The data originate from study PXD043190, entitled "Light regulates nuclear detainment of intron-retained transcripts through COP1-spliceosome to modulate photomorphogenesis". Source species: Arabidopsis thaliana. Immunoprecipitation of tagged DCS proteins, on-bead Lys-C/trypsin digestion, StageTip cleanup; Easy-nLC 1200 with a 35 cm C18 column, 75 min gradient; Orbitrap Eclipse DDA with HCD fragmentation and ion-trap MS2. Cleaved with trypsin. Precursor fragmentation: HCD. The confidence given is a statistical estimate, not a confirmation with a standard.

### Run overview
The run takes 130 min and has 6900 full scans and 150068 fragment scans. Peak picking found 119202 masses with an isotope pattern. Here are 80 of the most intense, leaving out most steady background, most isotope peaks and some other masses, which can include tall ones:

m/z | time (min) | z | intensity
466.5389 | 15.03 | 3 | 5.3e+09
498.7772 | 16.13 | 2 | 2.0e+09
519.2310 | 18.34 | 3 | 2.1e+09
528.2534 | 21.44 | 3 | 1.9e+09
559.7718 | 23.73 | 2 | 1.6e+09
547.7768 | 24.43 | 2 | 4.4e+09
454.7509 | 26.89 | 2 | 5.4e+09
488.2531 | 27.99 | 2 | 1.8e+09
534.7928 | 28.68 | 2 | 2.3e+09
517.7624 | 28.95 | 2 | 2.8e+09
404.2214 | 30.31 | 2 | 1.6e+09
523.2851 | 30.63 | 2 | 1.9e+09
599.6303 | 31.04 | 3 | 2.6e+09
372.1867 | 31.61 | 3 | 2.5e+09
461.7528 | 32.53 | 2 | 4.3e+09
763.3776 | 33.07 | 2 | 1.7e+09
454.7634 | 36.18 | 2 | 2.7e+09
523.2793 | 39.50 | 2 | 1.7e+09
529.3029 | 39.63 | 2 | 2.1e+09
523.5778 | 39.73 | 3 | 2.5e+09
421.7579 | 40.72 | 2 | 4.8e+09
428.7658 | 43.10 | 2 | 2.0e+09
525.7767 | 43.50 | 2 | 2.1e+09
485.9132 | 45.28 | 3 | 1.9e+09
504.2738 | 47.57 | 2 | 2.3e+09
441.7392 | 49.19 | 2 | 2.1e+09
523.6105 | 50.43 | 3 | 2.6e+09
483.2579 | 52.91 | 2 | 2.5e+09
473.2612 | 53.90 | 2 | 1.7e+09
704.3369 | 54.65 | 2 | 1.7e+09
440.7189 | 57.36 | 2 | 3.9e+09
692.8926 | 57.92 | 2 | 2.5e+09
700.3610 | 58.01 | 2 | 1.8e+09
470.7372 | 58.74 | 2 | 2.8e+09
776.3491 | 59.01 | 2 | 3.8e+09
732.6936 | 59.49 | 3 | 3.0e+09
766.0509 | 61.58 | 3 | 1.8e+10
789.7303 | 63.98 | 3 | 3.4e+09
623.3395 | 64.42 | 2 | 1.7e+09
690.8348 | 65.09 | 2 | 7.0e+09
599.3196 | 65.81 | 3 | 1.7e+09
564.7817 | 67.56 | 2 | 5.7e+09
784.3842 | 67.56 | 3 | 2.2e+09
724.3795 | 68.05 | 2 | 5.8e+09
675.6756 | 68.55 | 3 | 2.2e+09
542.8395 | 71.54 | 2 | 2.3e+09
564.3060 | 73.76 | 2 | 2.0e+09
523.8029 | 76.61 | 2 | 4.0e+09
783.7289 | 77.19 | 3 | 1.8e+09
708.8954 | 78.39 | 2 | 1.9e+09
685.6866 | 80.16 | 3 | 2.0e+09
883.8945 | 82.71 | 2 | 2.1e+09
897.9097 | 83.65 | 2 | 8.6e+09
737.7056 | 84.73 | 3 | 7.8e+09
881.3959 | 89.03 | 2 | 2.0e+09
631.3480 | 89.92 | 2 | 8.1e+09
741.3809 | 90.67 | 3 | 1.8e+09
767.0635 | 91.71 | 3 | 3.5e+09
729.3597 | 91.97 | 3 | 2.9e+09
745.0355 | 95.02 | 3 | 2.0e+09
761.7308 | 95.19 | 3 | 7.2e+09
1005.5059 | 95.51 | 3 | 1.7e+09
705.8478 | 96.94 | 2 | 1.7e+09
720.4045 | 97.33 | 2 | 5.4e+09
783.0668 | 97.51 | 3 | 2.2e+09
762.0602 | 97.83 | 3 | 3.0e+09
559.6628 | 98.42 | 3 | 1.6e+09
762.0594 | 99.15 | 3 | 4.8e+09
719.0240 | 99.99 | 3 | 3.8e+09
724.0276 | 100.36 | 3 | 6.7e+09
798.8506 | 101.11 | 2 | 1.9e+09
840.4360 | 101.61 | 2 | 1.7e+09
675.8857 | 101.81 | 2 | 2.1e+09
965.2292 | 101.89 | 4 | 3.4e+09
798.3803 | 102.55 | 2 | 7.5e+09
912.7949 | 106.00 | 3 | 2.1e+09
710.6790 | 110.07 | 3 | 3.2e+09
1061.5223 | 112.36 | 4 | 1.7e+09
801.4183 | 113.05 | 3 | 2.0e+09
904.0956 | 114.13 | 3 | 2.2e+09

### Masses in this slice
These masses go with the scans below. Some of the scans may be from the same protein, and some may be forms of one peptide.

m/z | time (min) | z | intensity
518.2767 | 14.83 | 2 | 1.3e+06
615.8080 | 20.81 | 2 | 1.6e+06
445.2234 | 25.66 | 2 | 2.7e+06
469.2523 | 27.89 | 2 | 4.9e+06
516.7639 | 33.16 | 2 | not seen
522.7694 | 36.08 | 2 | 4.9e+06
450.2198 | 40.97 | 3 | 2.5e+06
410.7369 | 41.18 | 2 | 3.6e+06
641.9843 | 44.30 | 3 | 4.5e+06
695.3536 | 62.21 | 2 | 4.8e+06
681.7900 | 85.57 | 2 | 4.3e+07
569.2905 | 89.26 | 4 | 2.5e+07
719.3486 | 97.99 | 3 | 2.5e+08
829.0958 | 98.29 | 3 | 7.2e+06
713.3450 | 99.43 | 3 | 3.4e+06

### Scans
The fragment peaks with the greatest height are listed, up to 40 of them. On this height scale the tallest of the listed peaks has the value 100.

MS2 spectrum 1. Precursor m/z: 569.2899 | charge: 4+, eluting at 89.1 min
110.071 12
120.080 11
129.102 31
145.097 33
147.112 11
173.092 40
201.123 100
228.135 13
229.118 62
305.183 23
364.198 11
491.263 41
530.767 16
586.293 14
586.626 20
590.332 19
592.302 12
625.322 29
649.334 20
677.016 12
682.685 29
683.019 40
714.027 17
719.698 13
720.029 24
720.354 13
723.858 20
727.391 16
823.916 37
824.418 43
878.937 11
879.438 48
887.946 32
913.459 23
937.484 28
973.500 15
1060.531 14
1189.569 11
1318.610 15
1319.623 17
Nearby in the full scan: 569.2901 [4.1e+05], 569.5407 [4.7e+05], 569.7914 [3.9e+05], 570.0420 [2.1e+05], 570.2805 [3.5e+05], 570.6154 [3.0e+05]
Peak identities:
m/z 110.07: imm H
m/z 120.08: imm F
m/z 129.10: y1-H2O
m/z 145.10: int TA-CO
m/z 147.11: y1
m/z 173.09: int TA
m/z 201.12: a2
m/z 228.14: int VQ
m/z 229.12: b2
m/z 305.18: y3
m/z 364.20: y6++
m/z 491.26: y4
m/z 530.77: y9++
m/z 590.33: y5
m/z 592.30: y15+++
m/z 625.32: y16+++
m/z 682.69: y18+++
m/z 683.02: y18+++ 13C
m/z 723.86: y12++
m/z 727.39: y6
m/z 823.92: y14++
m/z 824.42: y14++ 13C
m/z 878.94: y15-H2O++
m/z 879.44: y15-NH3++
m/z 887.95: y15++
m/z 913.46: y8
m/z 937.48: y16++
m/z 1060.53: y9
m/z 1189.57: y10
m/z 1318.61: y11
m/z 1319.62: y11 13C
Proposed peptides:
- VETAVQSLKEEFGEHVWGTK, probability 99%

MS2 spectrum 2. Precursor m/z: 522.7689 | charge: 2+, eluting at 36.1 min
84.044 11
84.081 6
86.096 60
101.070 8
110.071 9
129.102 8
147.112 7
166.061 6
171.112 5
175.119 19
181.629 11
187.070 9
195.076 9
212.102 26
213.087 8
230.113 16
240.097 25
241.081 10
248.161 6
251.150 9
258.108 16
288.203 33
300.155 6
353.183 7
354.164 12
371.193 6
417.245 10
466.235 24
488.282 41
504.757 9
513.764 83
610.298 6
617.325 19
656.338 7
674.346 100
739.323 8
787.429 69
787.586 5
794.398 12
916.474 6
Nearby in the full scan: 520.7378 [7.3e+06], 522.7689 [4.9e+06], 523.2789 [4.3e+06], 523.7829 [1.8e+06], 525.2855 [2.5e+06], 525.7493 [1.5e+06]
Peak identities:
m/z 84.04: imm E-H2O
m/z 86.10: imm L/I
m/z 101.07: a1
m/z 171.11: int LG
m/z 175.12: y1
m/z 187.07: int GE
m/z 230.11: a2
m/z 240.10: b2-H2O
m/z 241.08: b2-NH3
m/z 258.11: b2
m/z 288.20: y2
m/z 300.16: int ELG
m/z 353.18: b3-H2O
m/z 354.16: b3-NH3
m/z 371.19: b3
m/z 417.25: y3
m/z 488.28: y4
m/z 513.76: prec-H2O++
m/z 617.33: y5
m/z 656.34: y6-H2O
m/z 674.35: y6
m/z 739.32: b7-H2O
m/z 787.43: y7
m/z 916.47: y8
Proposed peptides:
- QELGEAELR, probability 99%

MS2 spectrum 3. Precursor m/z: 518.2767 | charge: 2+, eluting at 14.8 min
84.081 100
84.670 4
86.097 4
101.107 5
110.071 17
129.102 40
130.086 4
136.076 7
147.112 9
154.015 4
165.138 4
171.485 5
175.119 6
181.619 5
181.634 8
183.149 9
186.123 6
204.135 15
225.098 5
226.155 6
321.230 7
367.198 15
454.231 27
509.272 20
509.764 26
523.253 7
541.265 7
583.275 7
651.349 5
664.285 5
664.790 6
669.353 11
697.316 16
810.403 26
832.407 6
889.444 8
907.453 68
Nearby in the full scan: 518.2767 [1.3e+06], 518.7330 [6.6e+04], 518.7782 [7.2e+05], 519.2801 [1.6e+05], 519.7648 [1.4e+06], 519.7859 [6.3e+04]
Peak identities:
m/z 84.08: imm K-NH3
m/z 86.10: imm L/I
m/z 101.11: a1
m/z 129.10: y1-H2O
m/z 130.09: y1-NH3
m/z 136.08: imm Y
m/z 147.11: y1
m/z 186.12: y2-H2O
m/z 204.14: y2
m/z 226.16: b2
m/z 321.23: b3-H2O
m/z 367.20: y3
m/z 454.23: y8++
m/z 509.27: prec-H2O++
m/z 509.76: prec-NH3++
m/z 541.27: int PLNSE
m/z 583.28: y5
m/z 651.35: b6-H2O
m/z 669.35: b6
m/z 697.32: y6
m/z 810.40: y7
m/z 889.44: b8
m/z 907.45: y8
Proposed peptides:
- KPLNSEYGK, probability 99%

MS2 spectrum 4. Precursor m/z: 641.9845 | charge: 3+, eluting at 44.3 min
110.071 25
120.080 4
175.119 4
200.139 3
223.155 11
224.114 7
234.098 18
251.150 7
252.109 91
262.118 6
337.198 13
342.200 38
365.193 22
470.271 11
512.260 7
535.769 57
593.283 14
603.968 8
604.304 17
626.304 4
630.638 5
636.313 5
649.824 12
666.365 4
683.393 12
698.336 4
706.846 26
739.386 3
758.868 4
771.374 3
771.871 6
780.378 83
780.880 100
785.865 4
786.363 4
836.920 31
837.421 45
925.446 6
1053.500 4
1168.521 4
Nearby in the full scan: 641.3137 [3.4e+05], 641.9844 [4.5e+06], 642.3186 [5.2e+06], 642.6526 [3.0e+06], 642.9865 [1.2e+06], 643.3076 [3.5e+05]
Peak identities:
m/z 110.07: imm H
m/z 120.08: imm F
m/z 175.12: y1
m/z 223.16: int HI-CO
m/z 224.11: a3
m/z 234.10: b3-H2O
m/z 251.15: int HI
m/z 252.11: b3
m/z 262.12: int FN
m/z 337.20: a4
m/z 342.20: y6++
m/z 365.19: b4
m/z 470.27: y4
m/z 512.26: b5
m/z 535.77: y11++
m/z 593.28: y12++
m/z 603.97: y17+++
m/z 626.30: b6
m/z 636.31: prec-NH3+++
m/z 649.82: y13++
m/z 666.37: y6-NH3
m/z 683.39: y6
m/z 698.34: y14-NH3++
m/z 706.85: y14++
m/z 739.39: b7
m/z 771.37: y15-H2O++
m/z 771.87: y15-NH3++
m/z 780.38: y15++
m/z 780.88: y15++ 13C
m/z 836.92: y16++
m/z 837.42: y16++ 13C
m/z 925.45: y9-NH3
m/z 1053.50: y11-NH3
m/z 1168.52: y12-NH3
Proposed peptides:
- GGHIFNIDGAGSDGRPTPR, probability 99%

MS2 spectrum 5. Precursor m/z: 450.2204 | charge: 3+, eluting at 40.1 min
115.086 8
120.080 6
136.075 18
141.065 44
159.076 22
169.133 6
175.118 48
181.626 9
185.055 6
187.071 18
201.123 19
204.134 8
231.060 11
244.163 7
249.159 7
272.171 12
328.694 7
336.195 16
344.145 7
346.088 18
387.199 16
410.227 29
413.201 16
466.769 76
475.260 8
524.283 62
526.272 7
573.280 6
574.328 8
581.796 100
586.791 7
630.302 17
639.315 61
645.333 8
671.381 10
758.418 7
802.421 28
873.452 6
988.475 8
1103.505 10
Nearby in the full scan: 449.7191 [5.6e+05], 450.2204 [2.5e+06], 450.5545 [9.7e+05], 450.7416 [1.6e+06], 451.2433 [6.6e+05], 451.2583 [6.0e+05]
Peak identities:
m/z 136.08: imm Y
m/z 159.08: a2
m/z 175.12: y1
m/z 187.07: b2
m/z 231.06: int DD
m/z 328.69: y5++
m/z 344.15: int DDI
m/z 346.09: int DDD
m/z 387.20: y3
m/z 410.23: y6++
m/z 466.77: y7++
m/z 524.28: y8++
m/z 526.27: y4-NH3
m/z 573.28: y9-NH3++
m/z 581.80: y9++
m/z 630.30: y10-H2O++
m/z 639.32: y10++
m/z 802.42: y6-NH3
Proposed peptides:
- ADDDIYLRPDR, probability 99%

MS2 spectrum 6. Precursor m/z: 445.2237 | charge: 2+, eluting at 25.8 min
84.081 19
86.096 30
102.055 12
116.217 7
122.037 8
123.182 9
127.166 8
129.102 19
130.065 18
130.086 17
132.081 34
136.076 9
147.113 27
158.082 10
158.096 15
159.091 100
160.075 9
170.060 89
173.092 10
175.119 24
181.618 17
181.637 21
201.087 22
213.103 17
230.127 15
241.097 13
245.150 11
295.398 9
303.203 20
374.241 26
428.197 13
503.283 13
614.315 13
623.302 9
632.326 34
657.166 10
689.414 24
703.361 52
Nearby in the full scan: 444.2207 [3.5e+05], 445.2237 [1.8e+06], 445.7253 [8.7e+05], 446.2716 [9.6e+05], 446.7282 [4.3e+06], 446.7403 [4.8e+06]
Peak identities:
m/z 84.08: imm K-NH3
m/z 102.06: imm E
m/z 129.10: y1-H2O
m/z 130.09: y1-NH3
m/z 147.11: y1
m/z 159.09: imm W
m/z 230.13: a2
m/z 303.20: y3
m/z 374.24: y4
m/z 503.28: y5
m/z 614.32: y6-H2O
m/z 632.33: y6
m/z 703.36: y7
Proposed peptides:
- WAEEAGVK, probability 99%

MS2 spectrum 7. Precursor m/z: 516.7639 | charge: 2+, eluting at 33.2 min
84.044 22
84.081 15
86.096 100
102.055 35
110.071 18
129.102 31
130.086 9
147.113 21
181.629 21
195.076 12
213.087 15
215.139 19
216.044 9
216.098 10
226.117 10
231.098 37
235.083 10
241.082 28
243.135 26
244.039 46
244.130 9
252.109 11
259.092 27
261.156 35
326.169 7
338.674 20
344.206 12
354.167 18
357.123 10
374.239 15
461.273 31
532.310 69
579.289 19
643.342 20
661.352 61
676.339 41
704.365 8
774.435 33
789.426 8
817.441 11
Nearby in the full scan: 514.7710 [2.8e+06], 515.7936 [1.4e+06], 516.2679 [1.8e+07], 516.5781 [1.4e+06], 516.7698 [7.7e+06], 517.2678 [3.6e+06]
Peak identities:
m/z 84.04: imm E-H2O
m/z 84.08: imm K-NH3
m/z 86.10: imm L/I
m/z 102.06: a1
m/z 129.10: y1-H2O
m/z 130.09: y1-NH3
m/z 147.11: y1
m/z 215.14: int EL-CO
m/z 231.10: a2
m/z 241.08: b2-H2O
m/z 243.14: int EL
m/z 244.13: y2-NH3
m/z 259.09: b2
m/z 261.16: y2
m/z 354.17: b3-H2O
m/z 374.24: y3
m/z 461.27: y4
m/z 532.31: y5
m/z 643.34: y6-H2O
m/z 661.35: y6
m/z 774.44: y7
Proposed peptides:
- EELEASLNK, probability 99%

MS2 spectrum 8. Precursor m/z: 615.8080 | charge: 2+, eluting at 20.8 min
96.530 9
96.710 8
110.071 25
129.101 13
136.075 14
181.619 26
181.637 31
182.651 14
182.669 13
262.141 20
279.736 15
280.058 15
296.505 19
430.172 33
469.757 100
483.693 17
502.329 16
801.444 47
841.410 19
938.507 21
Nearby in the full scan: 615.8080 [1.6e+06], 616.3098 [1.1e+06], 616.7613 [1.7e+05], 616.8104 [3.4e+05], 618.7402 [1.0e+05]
Peak identities:
m/z 110.07: imm H
m/z 129.10: y1-H2O
m/z 136.08: imm Y
m/z 262.14: y2
m/z 430.17: b3
m/z 469.76: y9++
m/z 801.44: y8
m/z 938.51: y9
Proposed peptides:
- YEHGAAVIQDK, probability 90%

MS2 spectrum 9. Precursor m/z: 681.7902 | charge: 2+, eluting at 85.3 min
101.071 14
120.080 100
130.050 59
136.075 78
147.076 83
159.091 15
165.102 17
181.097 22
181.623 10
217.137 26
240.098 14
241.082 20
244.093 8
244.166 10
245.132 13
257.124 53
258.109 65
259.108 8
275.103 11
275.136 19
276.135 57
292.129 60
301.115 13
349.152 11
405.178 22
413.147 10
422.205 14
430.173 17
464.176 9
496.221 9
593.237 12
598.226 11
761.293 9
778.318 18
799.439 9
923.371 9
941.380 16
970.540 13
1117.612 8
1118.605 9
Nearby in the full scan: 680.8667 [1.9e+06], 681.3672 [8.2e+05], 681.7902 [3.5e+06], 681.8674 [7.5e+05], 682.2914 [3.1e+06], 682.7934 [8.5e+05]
Peak identities:
m/z 101.07: imm Q
m/z 120.08: imm F
m/z 130.05: y1-NH3
m/z 136.08: imm Y
m/z 147.08: y1
m/z 159.09: imm W
m/z 244.09: int DQ
m/z 257.12: y2-H2O
m/z 258.11: y2-NH3
m/z 275.10: b2-NH3
m/z 275.14: y2
m/z 276.14: int FQ
m/z 292.13: b2
m/z 301.12: int DQG
m/z 349.15: int QGY
m/z 405.18: y3-NH3
m/z 422.21: y3
m/z 430.17: int QWD
m/z 464.18: int DQGY
m/z 496.22: int QGYF
m/z 593.24: b4
m/z 761.29: b6-NH3
m/z 778.32: b6
m/z 923.37: b7-H2O
m/z 941.38: b7
Proposed peptides:
- YQWDQGYFQQ, probability 99%

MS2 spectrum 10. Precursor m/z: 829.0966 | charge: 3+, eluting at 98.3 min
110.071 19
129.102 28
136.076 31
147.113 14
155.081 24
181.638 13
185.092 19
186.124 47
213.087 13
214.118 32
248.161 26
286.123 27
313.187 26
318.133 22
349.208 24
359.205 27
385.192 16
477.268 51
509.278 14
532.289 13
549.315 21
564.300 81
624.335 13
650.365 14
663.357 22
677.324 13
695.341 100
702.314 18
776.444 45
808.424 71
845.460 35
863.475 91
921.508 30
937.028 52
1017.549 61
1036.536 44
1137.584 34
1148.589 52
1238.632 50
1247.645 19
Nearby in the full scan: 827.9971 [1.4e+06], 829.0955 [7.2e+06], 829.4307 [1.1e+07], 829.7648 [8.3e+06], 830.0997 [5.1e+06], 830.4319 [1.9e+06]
Peak identities:
m/z 110.07: imm H
m/z 129.10: y1-H2O
m/z 147.11: y1
m/z 155.08: int PG
m/z 185.09: int SP
m/z 186.12: a2
m/z 214.12: b2
m/z 248.16: y2
m/z 286.12: int PGM
m/z 313.19: b3
m/z 318.13: int TTD
m/z 349.21: y3
m/z 385.19: int PGMV
m/z 477.27: y5
m/z 509.28: b10++
m/z 532.29: b5-NH3
m/z 549.32: b5
m/z 564.30: y6
m/z 624.34: b12++
m/z 663.36: b6
m/z 677.32: y7-H2O
m/z 695.34: y7
m/z 776.44: b7
m/z 808.42: y8
m/z 845.46: b8-H2O
m/z 863.48: b8
m/z 921.51: y9
m/z 1017.55: b10
m/z 1036.54: y10
m/z 1137.58: y11
m/z 1148.59: b11
m/z 1238.63: y12
Proposed peptides:
- NVVVHNLSPGMVTTDLLMSGATTK, probability 99%

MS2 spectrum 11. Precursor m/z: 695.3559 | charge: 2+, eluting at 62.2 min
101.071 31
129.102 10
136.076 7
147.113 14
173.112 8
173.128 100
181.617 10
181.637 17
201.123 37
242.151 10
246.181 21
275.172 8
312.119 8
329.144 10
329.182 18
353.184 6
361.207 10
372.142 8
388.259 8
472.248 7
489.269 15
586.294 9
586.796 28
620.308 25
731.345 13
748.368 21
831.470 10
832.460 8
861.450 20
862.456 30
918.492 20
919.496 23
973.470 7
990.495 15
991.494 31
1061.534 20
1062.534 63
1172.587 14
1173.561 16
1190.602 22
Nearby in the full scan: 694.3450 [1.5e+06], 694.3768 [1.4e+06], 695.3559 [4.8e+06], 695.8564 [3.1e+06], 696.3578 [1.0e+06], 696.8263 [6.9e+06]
Peak identities:
m/z 101.07: imm Q
m/z 129.10: y1-H2O
m/z 147.11: y1
m/z 173.13: a2
m/z 201.12: b2
m/z 242.15: int LQ
m/z 246.18: y2
m/z 329.14: int QAE
m/z 329.18: b3
m/z 361.21: y3
m/z 489.27: y4
m/z 586.29: y10-H2O++
m/z 620.31: y5
m/z 731.35: y6-NH3
m/z 748.37: y6
m/z 861.45: y7
m/z 973.47: y8-NH3
m/z 990.50: y8
m/z 1061.53: y9
Proposed peptides:
- SLQAELQMQDVK, probability 99%

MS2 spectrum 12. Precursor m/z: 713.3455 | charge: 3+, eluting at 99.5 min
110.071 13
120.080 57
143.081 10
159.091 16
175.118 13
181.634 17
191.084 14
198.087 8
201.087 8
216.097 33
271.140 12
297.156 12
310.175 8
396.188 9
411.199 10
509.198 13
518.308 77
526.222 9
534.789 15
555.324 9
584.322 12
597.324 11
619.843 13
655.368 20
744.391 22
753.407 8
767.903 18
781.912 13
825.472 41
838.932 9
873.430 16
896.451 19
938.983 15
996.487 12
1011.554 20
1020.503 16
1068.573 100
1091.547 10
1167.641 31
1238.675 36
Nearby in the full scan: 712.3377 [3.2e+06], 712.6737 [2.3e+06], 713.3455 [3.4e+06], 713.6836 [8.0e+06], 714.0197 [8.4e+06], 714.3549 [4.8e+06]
Peak identities:
m/z 110.07: imm H
m/z 120.08: imm F
m/z 159.09: imm W
m/z 175.12: y1
m/z 198.09: b3-H2O
m/z 216.10: b3
m/z 518.31: y4
m/z 534.79: y9++
m/z 584.32: y10++
m/z 619.84: y11++
m/z 655.37: y5
m/z 744.39: y14-H2O++
m/z 753.41: y14++
m/z 781.91: y15++
m/z 825.47: y7
m/z 838.93: y16++
m/z 896.45: y17++
m/z 996.49: y19-H2O++
m/z 1011.55: y8
m/z 1068.57: y9
m/z 1167.64: y10
m/z 1238.68: y11
Proposed peptides:
- AGSMDNGD[-18.0106]GIAVGWLGHPVFR, probability 85%
- something unlisted, probability 15%

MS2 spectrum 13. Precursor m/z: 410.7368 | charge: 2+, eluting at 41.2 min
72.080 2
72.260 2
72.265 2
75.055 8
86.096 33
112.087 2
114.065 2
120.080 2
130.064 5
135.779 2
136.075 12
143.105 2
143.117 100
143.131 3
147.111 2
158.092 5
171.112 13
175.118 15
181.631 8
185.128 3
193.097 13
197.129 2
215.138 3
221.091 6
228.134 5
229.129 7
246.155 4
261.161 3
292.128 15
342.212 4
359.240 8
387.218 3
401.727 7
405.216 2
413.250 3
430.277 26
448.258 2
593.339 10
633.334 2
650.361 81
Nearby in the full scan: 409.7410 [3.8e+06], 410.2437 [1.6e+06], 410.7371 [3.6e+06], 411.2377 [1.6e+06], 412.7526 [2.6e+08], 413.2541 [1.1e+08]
Peak identities:
m/z 86.10: imm L/I
m/z 112.09: imm R-NH3
m/z 136.08: imm Y
m/z 143.12: a2
m/z 158.09: y1-NH3
m/z 171.11: b2
m/z 175.12: y1
m/z 185.13: int AL
m/z 193.10: int GY-CO
m/z 221.09: int GY
m/z 228.13: b3
m/z 229.13: y2-NH3
m/z 246.16: y2
m/z 292.13: int GYA
m/z 342.21: y3-NH3
m/z 359.24: y3
m/z 401.73: prec-H2O++
m/z 405.22: int IGYA
m/z 413.25: y4-NH3
m/z 430.28: y4
m/z 593.34: y5
m/z 633.33: y6-NH3
m/z 650.36: y6
Proposed peptides:
- GIGYALAR, probability 99%

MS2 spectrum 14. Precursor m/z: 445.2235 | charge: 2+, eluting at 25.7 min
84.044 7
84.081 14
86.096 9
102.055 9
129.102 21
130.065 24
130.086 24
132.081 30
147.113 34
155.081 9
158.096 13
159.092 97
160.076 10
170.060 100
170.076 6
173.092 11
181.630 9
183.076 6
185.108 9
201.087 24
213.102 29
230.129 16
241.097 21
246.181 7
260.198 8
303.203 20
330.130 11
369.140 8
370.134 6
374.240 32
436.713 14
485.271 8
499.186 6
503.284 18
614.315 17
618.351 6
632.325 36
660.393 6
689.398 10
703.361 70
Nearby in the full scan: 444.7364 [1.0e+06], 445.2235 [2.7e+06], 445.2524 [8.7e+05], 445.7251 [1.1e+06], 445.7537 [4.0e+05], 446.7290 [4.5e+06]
Same precursor as scan 6 and at about the same time. The peaks in common include scan 6's y1, y3, y4, y5, y6 and y7.
Peak identities:
m/z 84.04: imm E-H2O
m/z 84.08: imm K-NH3
m/z 102.06: imm E
m/z 129.10: y1-H2O
m/z 130.09: y1-NH3
m/z 147.11: y1
m/z 159.09: imm W
m/z 173.09: int AE-CO
m/z 183.08: int AE-H2O
m/z 201.09: int AE
m/z 230.13: a2
m/z 246.18: y2
m/z 303.20: y3
m/z 330.13: int AEE
m/z 374.24: y4
m/z 436.71: prec-NH3++
m/z 485.27: y5-H2O
m/z 503.28: y5
m/z 614.32: y6-H2O
m/z 632.33: y6
m/z 703.36: y7
Proposed peptides:
- WAEEAGVK, probability 99%

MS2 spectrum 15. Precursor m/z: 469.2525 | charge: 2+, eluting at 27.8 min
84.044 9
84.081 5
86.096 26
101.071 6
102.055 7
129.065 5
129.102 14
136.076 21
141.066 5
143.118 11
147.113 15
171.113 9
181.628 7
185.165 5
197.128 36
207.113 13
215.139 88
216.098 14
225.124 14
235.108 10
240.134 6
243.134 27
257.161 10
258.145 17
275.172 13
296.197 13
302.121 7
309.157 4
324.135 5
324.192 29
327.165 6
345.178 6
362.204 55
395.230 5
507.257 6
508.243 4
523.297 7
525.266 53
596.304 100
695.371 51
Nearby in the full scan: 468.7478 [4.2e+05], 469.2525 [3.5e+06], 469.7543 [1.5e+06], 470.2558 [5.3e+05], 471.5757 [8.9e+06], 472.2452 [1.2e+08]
Peak identities:
m/z 84.04: imm E-H2O
m/z 84.08: imm K-NH3
m/z 86.10: imm L/I
m/z 101.07: imm Q
m/z 102.06: a1
m/z 129.10: y1-H2O
m/z 136.08: imm Y
m/z 143.12: int VA-CO
m/z 147.11: y1
m/z 171.11: int VA
m/z 207.11: int AY-CO
m/z 215.14: a2
m/z 216.10: int SQ
m/z 225.12: b2-H2O
m/z 235.11: int AY
m/z 243.13: b2
m/z 257.16: y2-H2O
m/z 258.15: y2-NH3
m/z 275.17: y2
m/z 324.19: b3-H2O
m/z 345.18: y3-NH3
m/z 362.20: y3
m/z 395.23: b4-H2O
m/z 507.26: y4-H2O
m/z 508.24: y4-NH3
m/z 525.27: y4
m/z 596.30: y5
m/z 695.37: y6
Proposed peptides:
- ELVAYSQK, probability 99%

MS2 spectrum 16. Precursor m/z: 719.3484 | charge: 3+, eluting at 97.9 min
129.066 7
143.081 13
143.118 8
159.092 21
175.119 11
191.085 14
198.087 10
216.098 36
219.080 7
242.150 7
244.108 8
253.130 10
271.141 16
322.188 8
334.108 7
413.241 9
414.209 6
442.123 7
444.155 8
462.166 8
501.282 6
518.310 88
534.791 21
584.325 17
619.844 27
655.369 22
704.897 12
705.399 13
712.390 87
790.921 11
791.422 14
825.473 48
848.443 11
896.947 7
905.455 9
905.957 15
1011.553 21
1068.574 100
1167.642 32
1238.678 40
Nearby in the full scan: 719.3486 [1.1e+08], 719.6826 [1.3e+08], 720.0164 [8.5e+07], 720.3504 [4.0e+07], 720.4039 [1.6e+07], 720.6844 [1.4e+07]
Against scan 12, the neutral mass is about 18.01 Da heavier. The peaks in common include that scan's y7, y8, y9, y9++, y10, y10++, y11 and y11++. Moved by the same mass, divided by the ion's charge: scan 12's y15++ to 790.92, y17++ to 905.46.
Peak identities:
m/z 129.07: b2
m/z 159.09: imm W
m/z 175.12: y1
m/z 191.09: int SM-CO
m/z 198.09: b3-H2O
m/z 216.10: b3
m/z 219.08: int SM
m/z 242.15: int GIA
m/z 244.11: int GW
m/z 322.19: y2
m/z 334.11: int SMD
m/z 413.24: y7++
m/z 444.16: b5-H2O
m/z 462.17: b5
m/z 501.28: y4-NH3
m/z 518.31: y4
m/z 534.79: y9++
m/z 584.33: y10++
m/z 619.84: y11++
m/z 655.37: y5
m/z 704.90: y13++
m/z 705.40: y13++ 13C
m/z 712.39: y6
m/z 790.92: y15++
m/z 791.42: y15++ 13C
m/z 825.47: y7
m/z 896.95: y17-NH3++
m/z 905.46: y17++
m/z 905.96: y17++ 13C
m/z 1011.55: y8
m/z 1068.57: y9
m/z 1167.64: y10
m/z 1238.68: y11
Proposed peptides:
- AGSMDNGDGIAVGWLGHPVFR, probability 99%

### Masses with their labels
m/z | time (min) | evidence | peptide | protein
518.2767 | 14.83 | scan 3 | KPLNSEYGK | psbH
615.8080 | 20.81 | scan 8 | YEHGAAVIQDK | ACBP4
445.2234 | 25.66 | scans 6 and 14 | WAEEAGVK | LACS8
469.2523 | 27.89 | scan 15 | ELVAYSQK | NOL
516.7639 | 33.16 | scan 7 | EELEASLNK | ACBP4
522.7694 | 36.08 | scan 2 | QELGEAELR | ACBP4
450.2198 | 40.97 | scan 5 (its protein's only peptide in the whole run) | ADDDIYLRPDR | B3GALT12 (or a close relative) (rests on one peptide)
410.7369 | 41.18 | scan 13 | GIGYALAR | NOL
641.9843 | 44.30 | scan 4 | GGHIFNIDGAGSDGRPTPR | NOL
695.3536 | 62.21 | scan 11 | SLQAELQMQDVK | NOL
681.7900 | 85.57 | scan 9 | YQWDQGYFQQ | psbB
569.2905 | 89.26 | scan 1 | VETAVQSLKEEFGEHVWGTK | NOL
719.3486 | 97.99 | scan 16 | AGSMDNGDGIAVGWLGHPVFR | psbB
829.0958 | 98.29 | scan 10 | NVVVHNLSPGMVTTDLLMSGATTK | NOL
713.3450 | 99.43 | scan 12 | AGSMDNGD[-18.0106]GIAVGWLGHPVFR | psbB

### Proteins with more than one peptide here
- Scans 1, 4, 10, 11, 13 and 15: 6 peptides of Chlorophyll(ide) b reductase NOL, chloroplastic (NOL, Q8LEU3). These scans cover residues 90-97, 116-135, 146-153, 211-229 and 246-281 of its 348 residues.
- Scans 2, 7 and 8: 3 peptides of Acyl-CoA-binding domain-containing protein 4 (ACBP4, Q9MA55). These scans cover residues 185-195, 555-563 and 573-581 of its 668 residues.
- Scans 9, 12 and 16: 2 peptides of Photosystem II CP47 reaction center protein (psbB, P56777). These scans cover residues 273-282 and 327-347 of its 508 residues.